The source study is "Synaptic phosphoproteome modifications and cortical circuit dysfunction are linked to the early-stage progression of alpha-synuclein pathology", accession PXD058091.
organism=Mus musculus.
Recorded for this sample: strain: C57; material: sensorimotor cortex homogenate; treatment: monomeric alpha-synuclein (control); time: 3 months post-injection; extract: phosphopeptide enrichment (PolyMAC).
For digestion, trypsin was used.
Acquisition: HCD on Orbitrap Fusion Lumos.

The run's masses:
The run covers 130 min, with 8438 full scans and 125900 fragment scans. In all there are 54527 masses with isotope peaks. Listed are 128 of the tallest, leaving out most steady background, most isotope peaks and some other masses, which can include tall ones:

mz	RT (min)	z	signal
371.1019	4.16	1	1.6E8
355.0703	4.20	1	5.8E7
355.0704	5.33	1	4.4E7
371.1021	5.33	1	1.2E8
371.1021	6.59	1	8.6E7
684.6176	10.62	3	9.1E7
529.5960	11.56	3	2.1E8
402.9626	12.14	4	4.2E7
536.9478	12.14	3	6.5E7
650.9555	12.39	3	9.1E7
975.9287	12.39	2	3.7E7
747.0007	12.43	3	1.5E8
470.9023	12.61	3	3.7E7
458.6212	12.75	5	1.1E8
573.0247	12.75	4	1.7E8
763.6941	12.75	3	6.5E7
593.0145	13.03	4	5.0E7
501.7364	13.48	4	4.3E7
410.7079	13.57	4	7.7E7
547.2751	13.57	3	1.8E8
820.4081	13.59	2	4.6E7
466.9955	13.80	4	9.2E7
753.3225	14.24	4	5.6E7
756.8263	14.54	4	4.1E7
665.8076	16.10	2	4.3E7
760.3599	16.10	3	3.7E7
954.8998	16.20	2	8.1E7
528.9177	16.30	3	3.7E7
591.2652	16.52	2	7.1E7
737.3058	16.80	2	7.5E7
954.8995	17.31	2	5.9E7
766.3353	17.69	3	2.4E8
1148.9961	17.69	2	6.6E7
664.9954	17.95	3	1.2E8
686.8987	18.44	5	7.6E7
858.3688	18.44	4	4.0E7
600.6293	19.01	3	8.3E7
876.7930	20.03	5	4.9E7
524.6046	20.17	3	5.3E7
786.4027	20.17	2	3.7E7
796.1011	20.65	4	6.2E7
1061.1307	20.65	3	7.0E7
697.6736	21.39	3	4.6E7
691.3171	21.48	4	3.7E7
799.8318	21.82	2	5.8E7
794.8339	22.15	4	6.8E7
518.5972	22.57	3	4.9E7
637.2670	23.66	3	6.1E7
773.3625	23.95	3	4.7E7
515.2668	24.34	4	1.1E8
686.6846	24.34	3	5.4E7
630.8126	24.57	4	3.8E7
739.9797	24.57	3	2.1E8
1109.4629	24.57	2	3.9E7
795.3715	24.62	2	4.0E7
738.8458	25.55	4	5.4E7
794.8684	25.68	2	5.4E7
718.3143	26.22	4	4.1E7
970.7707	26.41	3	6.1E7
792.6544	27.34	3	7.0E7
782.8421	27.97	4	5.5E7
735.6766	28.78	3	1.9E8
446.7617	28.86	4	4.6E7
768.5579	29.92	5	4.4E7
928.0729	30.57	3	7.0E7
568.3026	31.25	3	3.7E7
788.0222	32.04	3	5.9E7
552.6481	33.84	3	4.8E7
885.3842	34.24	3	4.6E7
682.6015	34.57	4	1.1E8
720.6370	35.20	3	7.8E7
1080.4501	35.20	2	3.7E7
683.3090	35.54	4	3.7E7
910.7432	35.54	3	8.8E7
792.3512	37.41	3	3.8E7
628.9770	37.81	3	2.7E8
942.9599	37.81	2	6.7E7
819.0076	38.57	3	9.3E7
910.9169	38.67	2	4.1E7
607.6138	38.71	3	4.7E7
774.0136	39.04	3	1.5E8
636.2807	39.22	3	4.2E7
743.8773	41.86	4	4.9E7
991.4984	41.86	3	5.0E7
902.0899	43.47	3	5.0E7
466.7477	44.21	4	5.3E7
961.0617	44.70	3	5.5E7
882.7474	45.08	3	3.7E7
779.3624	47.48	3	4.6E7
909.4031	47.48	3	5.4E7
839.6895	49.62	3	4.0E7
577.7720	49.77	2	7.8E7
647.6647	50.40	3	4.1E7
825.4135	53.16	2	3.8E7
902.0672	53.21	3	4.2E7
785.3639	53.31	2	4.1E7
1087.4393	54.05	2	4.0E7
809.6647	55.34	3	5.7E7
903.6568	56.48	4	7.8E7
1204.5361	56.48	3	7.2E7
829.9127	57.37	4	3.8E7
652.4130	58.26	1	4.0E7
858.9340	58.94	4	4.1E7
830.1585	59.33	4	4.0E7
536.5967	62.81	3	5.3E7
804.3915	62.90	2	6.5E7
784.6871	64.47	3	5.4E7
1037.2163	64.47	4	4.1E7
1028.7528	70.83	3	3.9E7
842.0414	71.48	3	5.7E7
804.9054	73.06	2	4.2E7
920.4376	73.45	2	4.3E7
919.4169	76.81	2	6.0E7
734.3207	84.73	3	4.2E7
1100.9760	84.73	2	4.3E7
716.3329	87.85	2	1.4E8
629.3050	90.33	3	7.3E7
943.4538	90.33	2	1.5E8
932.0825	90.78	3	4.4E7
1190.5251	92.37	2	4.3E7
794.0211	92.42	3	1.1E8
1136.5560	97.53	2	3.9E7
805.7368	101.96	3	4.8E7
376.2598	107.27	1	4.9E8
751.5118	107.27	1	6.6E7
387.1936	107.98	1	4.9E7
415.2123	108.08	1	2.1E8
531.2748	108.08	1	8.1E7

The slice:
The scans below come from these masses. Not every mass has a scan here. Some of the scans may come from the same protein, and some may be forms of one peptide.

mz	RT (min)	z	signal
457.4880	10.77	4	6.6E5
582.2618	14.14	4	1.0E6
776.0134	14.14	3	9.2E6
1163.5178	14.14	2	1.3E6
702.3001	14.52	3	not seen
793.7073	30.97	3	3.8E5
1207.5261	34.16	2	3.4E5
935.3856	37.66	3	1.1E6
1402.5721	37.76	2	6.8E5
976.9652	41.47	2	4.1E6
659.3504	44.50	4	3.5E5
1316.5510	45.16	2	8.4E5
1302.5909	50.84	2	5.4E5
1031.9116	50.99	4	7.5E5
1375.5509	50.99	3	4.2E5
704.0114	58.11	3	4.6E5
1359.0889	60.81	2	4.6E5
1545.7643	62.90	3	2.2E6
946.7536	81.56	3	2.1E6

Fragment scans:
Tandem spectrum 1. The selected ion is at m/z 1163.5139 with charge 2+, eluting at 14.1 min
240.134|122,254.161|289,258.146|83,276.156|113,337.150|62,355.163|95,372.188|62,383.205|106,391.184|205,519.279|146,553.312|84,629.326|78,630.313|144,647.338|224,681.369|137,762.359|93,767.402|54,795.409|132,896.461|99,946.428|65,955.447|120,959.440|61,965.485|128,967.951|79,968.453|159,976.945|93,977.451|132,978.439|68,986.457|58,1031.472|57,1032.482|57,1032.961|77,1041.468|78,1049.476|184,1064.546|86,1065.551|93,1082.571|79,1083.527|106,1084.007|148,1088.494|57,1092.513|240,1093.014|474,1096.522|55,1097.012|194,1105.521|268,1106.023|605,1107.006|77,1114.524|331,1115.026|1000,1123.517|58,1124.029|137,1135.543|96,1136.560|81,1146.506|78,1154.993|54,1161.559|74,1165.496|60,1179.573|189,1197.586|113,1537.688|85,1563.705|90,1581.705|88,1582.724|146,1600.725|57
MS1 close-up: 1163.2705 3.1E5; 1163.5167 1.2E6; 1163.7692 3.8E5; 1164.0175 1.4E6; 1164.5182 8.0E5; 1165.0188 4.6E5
Ion assignments:
- 276.156: y(2) +EK
- 391.184: y(3) +D
- 519.279: y(4) +K
- 647.338: y(5) +Q
- 762.359: y(6) +D
- 978.439: y(8) +SE
- 1049.476: y(9) +A
- 254.161: b(2) +RP
- 383.205: b(3) +E
- 553.312: b(5) +AV
- 681.369: b(6) +Q
- 795.409: b(7) +N
- 896.461: b(8) +T
- 258.146: y(2)-H2O
- 629.326: y(5)-H2O
- 630.313: y(5)-NH3
- 1031.472: y(9)-H2O
- 965.485: b(9)-H3PO4
- 1064.546: b(10)-H3PO4
- 1179.573: b(11)-H3PO4
- 1581.705: b(15)-H3PO4
- 976.945: b(18)-H3PO4(2+)
- 1041.468: b(19)-H3PO4(2+)
- 1114.524: p-H3PO4(2+)
- 1154.993: p-NH3(2+)
- 372.188: int. DQK
- 977.451: b(18)-H3PO4(2+) isotope
- 1032.482: y(9)-H2O isotope
- 1065.551: b(10)-H3PO4 isotope
ID: RPEAVQNTS[+79.9663]VDASEDQKDEK (0.90)

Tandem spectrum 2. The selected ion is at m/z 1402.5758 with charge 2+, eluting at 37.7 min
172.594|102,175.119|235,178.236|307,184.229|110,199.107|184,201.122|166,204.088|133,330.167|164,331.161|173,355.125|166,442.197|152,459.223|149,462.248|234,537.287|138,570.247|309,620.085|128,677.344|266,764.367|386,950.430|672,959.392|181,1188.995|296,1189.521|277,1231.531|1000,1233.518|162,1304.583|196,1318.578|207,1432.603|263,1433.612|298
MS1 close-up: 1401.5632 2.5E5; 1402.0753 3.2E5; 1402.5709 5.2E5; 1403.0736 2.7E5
Ion assignments:
- 175.119: y(1) +R
- 462.248: y(3) +TW
- 677.344: y(5) +SQ
- 764.367: y(6) +S
- 950.430: y(8) +GE
- 201.122: b(2) +SL
- 330.167: b(3) +E
- 1231.531: y(11)-H3PO4
- 1318.578: y(12)-H3PO4
- 1432.603: y(13)-H3PO4
- 442.197: int. PESQ
- 1433.612: y(13)-H3PO4 isotope
ID: SLEPESQQSSAENSPS[+79.9663]DGESSQTWR with an M+1 precursor (0.85); or SLEPESQQSSAENS[+79.9663]PSDGESSQTWR with an M+1 precursor (0.05)
The doubt is over which residue is modified.

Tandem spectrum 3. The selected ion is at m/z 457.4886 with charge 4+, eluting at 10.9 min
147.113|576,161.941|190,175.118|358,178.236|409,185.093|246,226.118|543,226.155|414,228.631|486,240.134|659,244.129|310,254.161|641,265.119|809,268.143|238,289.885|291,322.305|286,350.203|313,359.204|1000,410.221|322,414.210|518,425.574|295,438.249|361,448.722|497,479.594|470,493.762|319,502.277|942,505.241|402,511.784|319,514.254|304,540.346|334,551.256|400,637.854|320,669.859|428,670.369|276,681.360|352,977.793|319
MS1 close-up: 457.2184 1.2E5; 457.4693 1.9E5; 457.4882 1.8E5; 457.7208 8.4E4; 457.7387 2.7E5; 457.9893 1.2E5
Ion assignments:
- 175.118: y(1) +R
- 359.204: y(3) +PS
- 228.631: y(4)(2+) +P
- 681.360: y(6) +PQ
- 551.256: y(9)(2+) +PRS[+79.9663]
- 244.129: b(2) +DK
- 438.249: y(4)-H2O
- 502.277: y(9)-H3PO4(2+)
- 226.118: b(2)-H2O
ID: DKEKPKPRS[+79.9663]PQPPSR (0.90)

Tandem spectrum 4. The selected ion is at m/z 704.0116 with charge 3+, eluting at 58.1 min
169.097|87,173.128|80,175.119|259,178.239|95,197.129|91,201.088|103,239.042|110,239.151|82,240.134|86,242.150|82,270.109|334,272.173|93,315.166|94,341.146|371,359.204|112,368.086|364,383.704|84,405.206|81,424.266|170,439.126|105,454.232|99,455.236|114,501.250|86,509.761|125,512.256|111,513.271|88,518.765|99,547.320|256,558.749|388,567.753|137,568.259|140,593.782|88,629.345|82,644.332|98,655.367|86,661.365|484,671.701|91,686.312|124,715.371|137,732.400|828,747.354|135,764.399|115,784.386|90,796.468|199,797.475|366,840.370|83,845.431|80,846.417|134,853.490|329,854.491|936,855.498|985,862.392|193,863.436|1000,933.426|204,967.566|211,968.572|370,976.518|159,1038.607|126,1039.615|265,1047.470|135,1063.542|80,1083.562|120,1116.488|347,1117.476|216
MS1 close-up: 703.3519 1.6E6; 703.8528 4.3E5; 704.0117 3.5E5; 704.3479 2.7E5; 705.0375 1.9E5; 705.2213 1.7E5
Ion assignments:
- 175.119: y(1) +R
- 547.320: y(5)
- 661.365: y(6) +N
- 732.400: y(7) +A
- 863.436: y(8) +M
- 976.518: y(9) +L
- 1063.542: y(10) +S
- 747.354: b(6)
- 862.392: b(7) +D
- 933.426: b(8) +A
- 1047.470: b(9) +N
- 567.753: b(10)(2+) +S
- 644.332: y(6)-NH3
- 715.371: y(7)-NH3
- 845.431: y(8)-H2O
- 846.417: y(8)-NH3
- 239.151: b(2)-NH3
- 424.266: b(4)-H3PO4
- 764.399: b(7)-H3PO4
- 1116.488: b(10)-H2O
- 1117.476: b(10)-NH3
- 518.765: b(10)-H3PO4(2+)
- 558.749: b(10)-H2O(2+)
- 315.166: int. NSL
- 341.146: int. PQD
- 568.259: b(10)(2+) isotope
ID: VRVS[+79.9663]PQDANSLMANGTLTR (0.99)

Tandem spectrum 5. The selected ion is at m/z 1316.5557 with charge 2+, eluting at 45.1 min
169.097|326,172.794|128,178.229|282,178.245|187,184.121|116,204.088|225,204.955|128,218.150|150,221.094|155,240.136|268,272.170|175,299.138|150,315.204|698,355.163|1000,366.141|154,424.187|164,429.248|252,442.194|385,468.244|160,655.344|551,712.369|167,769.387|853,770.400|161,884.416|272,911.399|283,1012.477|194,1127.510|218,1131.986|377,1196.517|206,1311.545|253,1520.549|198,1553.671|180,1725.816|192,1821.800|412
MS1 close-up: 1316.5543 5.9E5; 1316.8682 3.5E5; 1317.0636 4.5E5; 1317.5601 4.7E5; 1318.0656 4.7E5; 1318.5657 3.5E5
Ion assignments:
- 218.150: y(2) +AK
- 315.204: y(3) +P
- 429.248: y(4) +N
- 655.344: y(6) +PE
- 712.369: y(7) +G
- 769.387: y(8) +G
- 884.416: y(9) +D
- 1012.477: y(10) +Q
- 1127.510: y(11) +D
- 1196.517: y(12)-H3PO4
- 1311.545: y(13)-H3PO4
- 1520.549: y(14)-H2O
- 1553.671: y(15)-H3PO4
- 1821.800: y(18)-H3PO4
- 911.399: y(18)-H3PO4(2+)
- 1131.986: y(23)-H3PO4(2+)
- 169.097: int. PA
- 240.136: int. PAA
- 355.163: int. PAAD
- 442.194: int. PAADS
ID: SALPAADSPGNLEDS[+79.9663]DQDGGPENPAK (0.99)

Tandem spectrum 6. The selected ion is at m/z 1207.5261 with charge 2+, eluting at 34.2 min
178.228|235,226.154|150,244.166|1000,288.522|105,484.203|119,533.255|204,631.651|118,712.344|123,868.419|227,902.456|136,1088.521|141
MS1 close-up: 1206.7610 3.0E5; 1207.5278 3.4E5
Ion assignments:
- 244.166: y(2) +PK
- 533.255: y(5) +SSD
- 902.456: y(10)
- 1088.521: y(12) +GE
- 226.154: y(2)-H2O
- 484.203: b(4)-NH3
- 868.419: b(8)-NH3
ID: QKEDVEGVGTS[+79.9663]DGEGAAGLSSDPK with an M+1 precursor (0.35); or QKEDVEGVGT[+79.9663]SDGEGAAGLSSDPK with an M+1 precursor (0.25); or other (0.40)
The doubt is over which residue is modified.

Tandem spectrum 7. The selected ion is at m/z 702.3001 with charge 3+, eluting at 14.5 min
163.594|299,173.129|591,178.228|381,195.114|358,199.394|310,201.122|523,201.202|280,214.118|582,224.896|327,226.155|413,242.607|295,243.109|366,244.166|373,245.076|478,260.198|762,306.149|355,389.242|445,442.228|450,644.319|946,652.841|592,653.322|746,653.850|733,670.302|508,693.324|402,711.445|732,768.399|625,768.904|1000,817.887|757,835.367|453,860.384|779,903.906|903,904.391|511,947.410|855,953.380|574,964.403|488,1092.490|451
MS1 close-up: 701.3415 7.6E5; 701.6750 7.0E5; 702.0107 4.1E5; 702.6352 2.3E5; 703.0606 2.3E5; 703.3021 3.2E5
Ion assignments:
- 260.198: y(2) +IK
- 389.242: y(3) +E
- 835.367: y(7)
- 964.403: y(8) +E
- 1092.490: y(9) +K
- 201.122: b(2) +LS
- 860.384: y(15)-H3PO4(2+)
- 903.906: y(16)-H3PO4(2+)
- 947.410: y(17)-H3PO4(2+)
- 173.129: a(2)
ID: LSSGS[+79.9663]EEDKKEEDSDEIK (0.75); or LSS[+79.9663]GSEEDKKEEDSDEIK (0.15)
The doubt is over which residue is modified.

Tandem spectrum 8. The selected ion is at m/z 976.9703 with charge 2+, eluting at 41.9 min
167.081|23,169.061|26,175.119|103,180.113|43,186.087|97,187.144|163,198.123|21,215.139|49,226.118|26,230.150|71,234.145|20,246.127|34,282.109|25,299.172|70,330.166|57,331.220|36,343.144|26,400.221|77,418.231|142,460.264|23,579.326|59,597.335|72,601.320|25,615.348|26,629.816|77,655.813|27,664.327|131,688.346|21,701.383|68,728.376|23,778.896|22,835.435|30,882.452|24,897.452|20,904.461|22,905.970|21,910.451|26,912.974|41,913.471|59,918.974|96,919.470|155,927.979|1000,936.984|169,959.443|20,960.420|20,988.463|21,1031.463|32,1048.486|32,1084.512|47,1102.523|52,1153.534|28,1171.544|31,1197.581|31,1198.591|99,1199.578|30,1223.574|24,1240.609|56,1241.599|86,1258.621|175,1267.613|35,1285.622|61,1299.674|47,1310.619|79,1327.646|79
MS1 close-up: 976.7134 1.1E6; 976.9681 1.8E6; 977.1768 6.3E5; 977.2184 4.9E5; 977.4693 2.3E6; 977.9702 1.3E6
Ion assignments:
- 175.119: y(1) +R
- 331.220: y(2) +R
- 460.264: y(3) +E
- 1048.486: y(8)
- 1258.621: y(10) +PL
- 629.816: y(10)(2+)
- 186.087: b(2) +GQ
- 299.172: b(3) +L
- 400.221: b(4) +T
- 960.420: y(7)-NH3
- 1031.463: y(8)-NH3
- 1240.609: y(10)-H2O
- 1241.599: y(10)-NH3
- 1327.646: y(11)-H3PO4
- 664.327: y(11)-H3PO4(2+)
- 728.376: y(12)-H3PO4(2+)
- 778.896: y(13)-H3PO4(2+)
- 835.435: y(14)-H3PO4(2+)
- 169.061: b(2)-NH3
- 597.335: b(6)-H3PO4
- 927.979: p-H3PO4(2+)
- 187.144: int. LT-CO
- 215.139: int. LT
- 230.150: int. TK
ID: GQLTKS[+79.9663]PLAQMEEERR (0.99)

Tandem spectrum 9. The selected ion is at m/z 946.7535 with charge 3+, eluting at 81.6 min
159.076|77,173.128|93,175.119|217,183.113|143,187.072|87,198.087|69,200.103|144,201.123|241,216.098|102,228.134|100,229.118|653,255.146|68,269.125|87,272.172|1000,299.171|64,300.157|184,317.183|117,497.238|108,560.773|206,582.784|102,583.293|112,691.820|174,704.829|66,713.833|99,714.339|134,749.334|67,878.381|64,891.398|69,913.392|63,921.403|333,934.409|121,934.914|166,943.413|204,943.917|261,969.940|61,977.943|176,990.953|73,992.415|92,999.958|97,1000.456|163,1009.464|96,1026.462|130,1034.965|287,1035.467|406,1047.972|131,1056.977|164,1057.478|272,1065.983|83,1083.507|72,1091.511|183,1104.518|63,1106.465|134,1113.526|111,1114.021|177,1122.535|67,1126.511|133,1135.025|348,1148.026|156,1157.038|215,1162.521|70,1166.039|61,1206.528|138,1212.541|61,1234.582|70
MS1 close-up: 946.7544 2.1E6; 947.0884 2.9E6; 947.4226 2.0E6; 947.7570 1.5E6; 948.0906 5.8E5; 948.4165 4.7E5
Ion assignments:
- 175.119: y(1) +R
- 272.172: y(2) +P
- 229.118: b(2) +LD
- 300.157: b(3) +A
- 1057.478: b(18)(2+)
- 255.146: y(2)-NH3
- 582.784: y(10)-H3PO4(2+)
- 713.833: y(12)-H3PO4(2+)
- 943.413: y(16)-H3PO4(2+)
- 999.958: y(17)-H3PO4(2+)
- 1056.977: y(18)-H3PO4(2+)
- 1113.526: y(19)-H3PO4(2+)
- 1157.038: y(20)-H3PO4(2+)
- 497.238: b(5)-H2O
- 201.123: a(2)
- 714.339: y(12)-H3PO4(2+) isotope
- 943.917: y(16)-H3PO4(2+) isotope
- 1000.456: y(17)-H3PO4(2+) isotope
- 1114.021: y(19)-H3PO4(2+) isotope
ID: LDAQSLNLSQEDFDRYMSGQTS[+79.9663]PR (0.85); or LDAQSLNLSQEDFDRYMS[+79.9663]GQTSPR (0.10)
The doubt is over which residue is modified.

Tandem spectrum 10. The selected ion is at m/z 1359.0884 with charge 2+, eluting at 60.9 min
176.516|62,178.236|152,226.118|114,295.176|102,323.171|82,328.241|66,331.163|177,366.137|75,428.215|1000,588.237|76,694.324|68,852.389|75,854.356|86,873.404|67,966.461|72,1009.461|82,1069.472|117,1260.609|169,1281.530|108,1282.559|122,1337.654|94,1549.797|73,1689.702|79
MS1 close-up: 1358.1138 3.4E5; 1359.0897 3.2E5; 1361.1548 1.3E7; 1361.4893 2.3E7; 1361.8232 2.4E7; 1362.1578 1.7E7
Ion assignments:
- 331.163: y(4)
- 428.215: y(5) +P
- 588.237: y(6) +C[+57.0215]
- 1069.472: y(10)
- 1281.530: y(12) +PD
- 226.118: int. PQ
- 323.171: int. PPGA
ID: VDLAGS[+79.9663]PEQEASGLPDPQQQC[+57.0215]PPGAS with an M+2 precursor (0.35); or VDLAGSPEQEAS[+79.9663]GLPDPQQQC[+57.0215]PPGAS with an M+2 precursor (0.20); or other (0.45)
The doubt is over which residue is modified.

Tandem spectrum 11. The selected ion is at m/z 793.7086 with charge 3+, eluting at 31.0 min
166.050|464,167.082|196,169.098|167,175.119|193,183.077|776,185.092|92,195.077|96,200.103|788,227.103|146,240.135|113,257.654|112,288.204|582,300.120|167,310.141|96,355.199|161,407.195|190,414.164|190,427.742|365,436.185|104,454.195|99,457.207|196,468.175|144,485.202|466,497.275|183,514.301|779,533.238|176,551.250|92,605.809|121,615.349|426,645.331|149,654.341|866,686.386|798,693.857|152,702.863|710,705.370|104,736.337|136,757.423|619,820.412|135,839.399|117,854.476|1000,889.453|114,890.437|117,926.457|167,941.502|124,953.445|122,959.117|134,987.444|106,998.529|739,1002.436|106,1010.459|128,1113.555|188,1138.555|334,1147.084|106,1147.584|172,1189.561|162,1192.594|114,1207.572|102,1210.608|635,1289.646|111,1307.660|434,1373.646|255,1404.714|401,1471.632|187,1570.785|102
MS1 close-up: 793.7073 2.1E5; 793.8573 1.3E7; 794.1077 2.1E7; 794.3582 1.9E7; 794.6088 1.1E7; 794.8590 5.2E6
Ion assignments:
- 175.119: y(1) +R
- 288.204: y(2) +L
- 1189.561: y(11)-H3PO4
- 890.437: y(17)-H3PO4(2+)
- 987.444: y(18)-NH3(2+)
ID: SGMLLTGFITAAAS[+79.9663]ET[+79.9663]PVPSLR (0.25); or SGMLLTGFITAAAS[+79.9663]ETPVPS[+79.9663]LR (0.20); or SGMLLTGFITAAASET[+79.9663]PVPS[+79.9663]LR (0.15); or other (0.40)
The doubt is over which residue is modified.

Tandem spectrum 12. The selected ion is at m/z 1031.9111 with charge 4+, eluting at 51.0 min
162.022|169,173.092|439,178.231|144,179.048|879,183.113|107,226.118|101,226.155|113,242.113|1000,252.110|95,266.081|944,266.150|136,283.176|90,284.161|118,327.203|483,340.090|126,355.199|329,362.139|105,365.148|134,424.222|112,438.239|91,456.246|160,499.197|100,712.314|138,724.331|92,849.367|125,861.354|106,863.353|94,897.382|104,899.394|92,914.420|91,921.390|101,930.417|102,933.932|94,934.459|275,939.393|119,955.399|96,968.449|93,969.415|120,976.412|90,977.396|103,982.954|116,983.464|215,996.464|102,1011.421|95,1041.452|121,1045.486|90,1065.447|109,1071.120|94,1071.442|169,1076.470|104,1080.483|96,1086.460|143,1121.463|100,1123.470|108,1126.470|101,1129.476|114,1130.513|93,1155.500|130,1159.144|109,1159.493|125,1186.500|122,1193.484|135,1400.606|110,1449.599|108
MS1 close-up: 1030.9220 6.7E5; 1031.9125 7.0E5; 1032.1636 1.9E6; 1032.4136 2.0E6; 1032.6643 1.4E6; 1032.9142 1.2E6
Ion assignments:
- 179.048: y(1) +C[+57.0215]
- 266.081: y(2) +S
- 365.148: y(3) +V
- 863.353: y(7)
- 977.396: y(8) +N
- 1076.470: y(9) +V
- 1449.599: y(13)
- 173.092: b(2) +TA
- 340.090: b(3) +S[+79.9663]
- 1400.606: b(14)
- 1186.500: y(10)-H2O
- 242.113: b(3)-H3PO4
- 355.199: b(4)-H3PO4
- 456.246: b(5)-H3PO4
- 1080.483: b(21)-H3PO4(2+)
- 226.118: int. PQ
- 252.110: int. NH
- 362.139: int. TME
- 499.197: int. HTME
ID: TAS[+79.9663]LTSASSVDGSRPQPC[+57.0215]AHS[+79.9663]DSSEGMGQVNHTMEVSC[+57.0215] (0.15); or TAS[+79.9663]LTSASSVDGSRPQPC[+57.0215]AHSDS[+79.9663]SEGMGQVNHTMEVSC[+57.0215] (0.15); or TAS[+79.9663]LTSASSVDGSRPQPC[+57.0215]AHSDSS[+79.9663]EGMGQVNHTMEVSC[+57.0215] (0.10); or TAS[+79.9663]LTSAS[+79.9663]SVDGSRPQPC[+57.0215]AHSDSSEGMGQVNHTMEVSC[+57.0215] (0.10); or other (0.50)
The doubt is over which residue is modified.

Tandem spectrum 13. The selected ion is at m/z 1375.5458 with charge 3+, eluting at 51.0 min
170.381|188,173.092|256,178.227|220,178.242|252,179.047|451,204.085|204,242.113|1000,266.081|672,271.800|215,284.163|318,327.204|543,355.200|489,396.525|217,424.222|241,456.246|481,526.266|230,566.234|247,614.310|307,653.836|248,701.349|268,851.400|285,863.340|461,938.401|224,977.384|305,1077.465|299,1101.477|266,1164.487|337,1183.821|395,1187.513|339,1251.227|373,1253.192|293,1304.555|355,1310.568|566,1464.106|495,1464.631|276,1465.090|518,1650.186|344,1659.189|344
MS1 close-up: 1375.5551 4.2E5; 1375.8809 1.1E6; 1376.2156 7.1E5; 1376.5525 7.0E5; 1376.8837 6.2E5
Ion assignments:
- 179.047: y(1) +C[+57.0215]
- 266.081: y(2) +S
- 863.340: y(7)
- 977.384: y(8) +N
- 173.092: b(2) +TA
- 1464.106: y(27)-H3PO4(2+)
- 242.113: b(3)-H3PO4
- 355.200: b(4)-H3PO4
- 456.246: b(5)-H3PO4
- 614.310: b(7)-H3PO4
- 701.349: b(8)-H3PO4
ID: TAS[+79.9663]LTSASSVDGSRPQPC[+57.0215]AHSDSS[+79.9663]EGMGQVNHTMEVSC[+57.0215] (0.20); or TAS[+79.9663]LTSASSVDGSRPQPC[+57.0215]AHS[+79.9663]DSSEGMGQVNHTMEVSC[+57.0215] (0.15); or TAS[+79.9663]LTSASSVDGS[+79.9663]RPQPC[+57.0215]AHSDSSEGMGQVNHTMEVSC[+57.0215] (0.15); or TAS[+79.9663]LTSASSVDGSRPQPC[+57.0215]AHSDS[+79.9663]SEGMGQVNHTMEVSC[+57.0215] (0.15); or other (0.35)
The doubt is over which residue is modified.

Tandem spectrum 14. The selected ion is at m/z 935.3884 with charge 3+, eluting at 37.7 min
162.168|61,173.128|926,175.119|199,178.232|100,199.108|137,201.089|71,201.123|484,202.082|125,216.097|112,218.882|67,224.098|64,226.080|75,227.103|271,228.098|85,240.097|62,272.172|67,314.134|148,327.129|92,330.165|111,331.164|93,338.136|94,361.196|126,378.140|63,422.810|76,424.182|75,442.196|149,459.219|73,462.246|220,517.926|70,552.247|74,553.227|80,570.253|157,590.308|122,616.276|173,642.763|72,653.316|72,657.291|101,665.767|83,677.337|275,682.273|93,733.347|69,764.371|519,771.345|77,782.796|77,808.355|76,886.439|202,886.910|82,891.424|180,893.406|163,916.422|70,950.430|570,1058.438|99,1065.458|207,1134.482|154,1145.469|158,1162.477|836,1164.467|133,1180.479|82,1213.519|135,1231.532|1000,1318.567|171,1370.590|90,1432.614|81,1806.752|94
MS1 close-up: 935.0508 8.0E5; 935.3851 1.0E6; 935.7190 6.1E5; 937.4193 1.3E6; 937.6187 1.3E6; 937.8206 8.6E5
Ion assignments:
- 175.119: y(1) +R
- 361.196: y(2) +W
- 462.246: y(3) +T
- 590.308: y(4) +Q
- 677.337: y(5) +S
- 764.371: y(6) +S
- 893.406: y(7) +E
- 950.430: y(8) +G
- 1065.458: y(9) +D
- 201.123: b(2) +SL
- 330.165: b(3) +E
- 771.345: b(7)
- 1134.482: y(10)-H3PO4
- 1231.532: y(11)-H3PO4
- 616.276: y(11)-H3PO4(2+)
- 1318.567: y(12)-H3PO4
- 1432.614: y(13)-H3PO4
- 1806.752: y(17)-H3PO4
- 173.128: a(2)
- 199.108: int. EP-CO
- 201.089: int. AE
- 202.082: int. NS
- 216.097: int. SQ
- 227.103: int. EP
- 314.134: int. PES
- 442.196: int. PESQ
- 570.253: int. PESQQ
ID: SLEPESQQSSAENSPS[+79.9663]DGESSQTWR with an M+1 precursor (0.99)

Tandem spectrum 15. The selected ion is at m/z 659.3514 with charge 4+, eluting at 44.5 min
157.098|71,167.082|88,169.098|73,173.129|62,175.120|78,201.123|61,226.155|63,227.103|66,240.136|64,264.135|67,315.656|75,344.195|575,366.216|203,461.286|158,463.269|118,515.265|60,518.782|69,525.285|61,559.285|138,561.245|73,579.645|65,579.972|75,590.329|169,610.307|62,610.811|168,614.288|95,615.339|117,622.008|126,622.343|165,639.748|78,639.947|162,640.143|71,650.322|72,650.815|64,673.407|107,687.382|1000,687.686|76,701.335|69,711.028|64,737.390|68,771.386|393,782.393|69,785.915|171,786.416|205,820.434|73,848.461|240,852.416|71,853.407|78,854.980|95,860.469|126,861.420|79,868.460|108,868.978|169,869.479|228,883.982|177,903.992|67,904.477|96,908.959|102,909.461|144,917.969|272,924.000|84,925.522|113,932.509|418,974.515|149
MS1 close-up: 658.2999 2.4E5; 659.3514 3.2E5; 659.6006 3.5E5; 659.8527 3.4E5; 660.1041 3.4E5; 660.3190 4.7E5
Ion assignments:
- 461.286: y(4)
- 590.329: y(5) +E
- 687.382: y(6) +P
- 344.195: y(6)(2+)
- 848.461: y(15)(2+)
- 883.982: y(16)(2+) +A
- 932.509: y(17)(2+) +P
- 622.008: y(17)(3+)
- 226.155: b(2) +KP
- 561.245: b(5) +AS[+79.9663]P
- 771.386: b(7) +PL
- 861.420: b(16)(2+)
- 917.969: b(17)(2+) +L
- 974.515: b(18)(2+) +I
- 924.000: y(17)-NH3(2+)
- 366.216: b(4)-H3PO4
- 463.269: b(5)-H3PO4
- 673.407: b(7)-H3PO4
- 852.416: b(16)-H2O(2+)
- 868.978: b(17)-H3PO4(2+)
- 908.959: b(17)-H2O(2+)
- 909.461: b(17)-NH3(2+)
- 925.522: b(18)-H3PO4(2+)
- 169.098: int. PA
- 173.129: int. SL-CO
- 201.123: int. SL
- 227.103: int. PE
- 622.343: y(17)(3+) isotope
- 869.479: b(17)-H3PO4(2+) isotope
ID: KPAS[+79.9663]PPLPAGQQERPSLIPETGRK (0.90)

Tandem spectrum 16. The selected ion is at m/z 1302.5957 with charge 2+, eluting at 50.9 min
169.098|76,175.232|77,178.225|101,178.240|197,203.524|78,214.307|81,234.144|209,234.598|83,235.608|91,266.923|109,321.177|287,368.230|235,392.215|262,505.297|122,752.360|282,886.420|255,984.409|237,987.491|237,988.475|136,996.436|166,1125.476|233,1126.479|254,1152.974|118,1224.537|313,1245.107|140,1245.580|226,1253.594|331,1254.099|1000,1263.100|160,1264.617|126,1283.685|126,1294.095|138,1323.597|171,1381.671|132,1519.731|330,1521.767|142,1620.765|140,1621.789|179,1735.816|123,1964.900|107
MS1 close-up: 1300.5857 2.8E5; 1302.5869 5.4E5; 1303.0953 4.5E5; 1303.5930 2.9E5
Ion assignments:
- 234.144: y(2) +SK
- 321.177: y(3) +S
- 392.215: y(4) +A
- 505.297: y(5) +L
- 752.360: y(7) +C[+57.0215]S
- 996.436: y(9) +ED
- 1125.476: y(10) +E
- 1224.537: y(11) +V
- 1323.597: y(12) +V
- 1519.731: y(14) +PV
- 1620.765: y(15) +T
- 1735.816: y(16) +D
- 1964.900: y(18) +TQ
- 984.409: b(9)
- 169.098: b(2)-NH3
- 368.230: b(4)-H3PO4
- 886.420: b(9)-H3PO4
- 987.491: b(10)-H3PO4
- 1253.594: p-H3PO4(2+)
- 1294.095: p-NH3(2+)
- 1126.479: y(10) isotope
ID: KGS[+79.9663]ISSTQDTPVVVEEDC[+57.0215]SLASSK (0.40); or KGSISS[+79.9663]TQDTPVVVEEDC[+57.0215]SLASSK (0.30); or KGSIS[+79.9663]STQDTPVVVEEDC[+57.0215]SLASSK (0.25)
The doubt is over which residue is modified.

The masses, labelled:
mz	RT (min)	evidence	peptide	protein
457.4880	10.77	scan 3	DKEKPKPRS[+79.9663]PQPPSR	Zc3h18
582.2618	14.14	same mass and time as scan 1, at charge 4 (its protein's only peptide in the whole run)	RPEAVQNTS[+79.9663]VDASEDQKDEK	Pde2a (rests on one peptide)
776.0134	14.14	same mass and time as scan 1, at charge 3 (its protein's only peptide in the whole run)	RPEAVQNTS[+79.9663]VDASEDQKDEK	Pde2a (rests on one peptide)
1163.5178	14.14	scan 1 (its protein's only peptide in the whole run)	RPEAVQNTS[+79.9663]VDASEDQKDEK	Pde2a (rests on one peptide)
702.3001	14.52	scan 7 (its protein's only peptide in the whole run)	LSSGS[+79.9663]EEDKKEEDSDEIK (site uncertain)	Chordc1 (rests on one peptide)
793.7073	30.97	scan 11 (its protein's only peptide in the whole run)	SGMLLTGFITAAAS[+79.9663]ET[+79.9663]PVPSLR (only a guess)	Drp2, if the peptide is right (rests on one peptide)
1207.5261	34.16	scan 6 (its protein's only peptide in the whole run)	QKEDVEGVGTS[+79.9663]DGEGAAGLSSDPK with an M+1 precursor (only a guess)	Cdc26, if the peptide is right (rests on one peptide)
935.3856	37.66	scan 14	SLEPESQQSSAENSPS[+79.9663]DGESSQTWR with an M+1 precursor	Hid1
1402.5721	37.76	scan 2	SLEPESQQSSAENSPS[+79.9663]DGESSQTWR with an M+1 precursor (site uncertain)	Hid1
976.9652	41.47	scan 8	GQLTKS[+79.9663]PLAQMEEERR	Septin7
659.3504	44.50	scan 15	KPAS[+79.9663]PPLPAGQQERPSLIPETGRK	Cracd
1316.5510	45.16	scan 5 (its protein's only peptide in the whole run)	SALPAADSPGNLEDS[+79.9663]DQDGGPENPAK	Pnma8a (rests on one peptide)
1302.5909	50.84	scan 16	KGS[+79.9663]ISSTQDTPVVVEEDC[+57.0215]SLASSK (site uncertain)	Pitpnm3
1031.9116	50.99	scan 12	TAS[+79.9663]LTSASSVDGSRPQPC[+57.0215]AHS[+79.9663]DSSEGMGQVNHTMEVSC[+57.0215] (only a guess)	Ndrg4, if the peptide is right
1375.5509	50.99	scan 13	TAS[+79.9663]LTSASSVDGSRPQPC[+57.0215]AHSDSS[+79.9663]EGMGQVNHTMEVSC[+57.0215] (only a guess)	Ndrg4, if the peptide is right
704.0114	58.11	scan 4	VRVS[+79.9663]PQDANSLMANGTLTR	Ctnnd1
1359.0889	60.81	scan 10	VDLAGS[+79.9663]PEQEASGLPDPQQQC[+57.0215]PPGAS with an M+2 precursor (only a guess)	Gpsm1, if the peptide is right
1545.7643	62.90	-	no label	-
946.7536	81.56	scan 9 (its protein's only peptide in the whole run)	LDAQSLNLSQEDFDRYMSGQTS[+79.9663]PR (site uncertain)	Rabgef1 (rests on one peptide)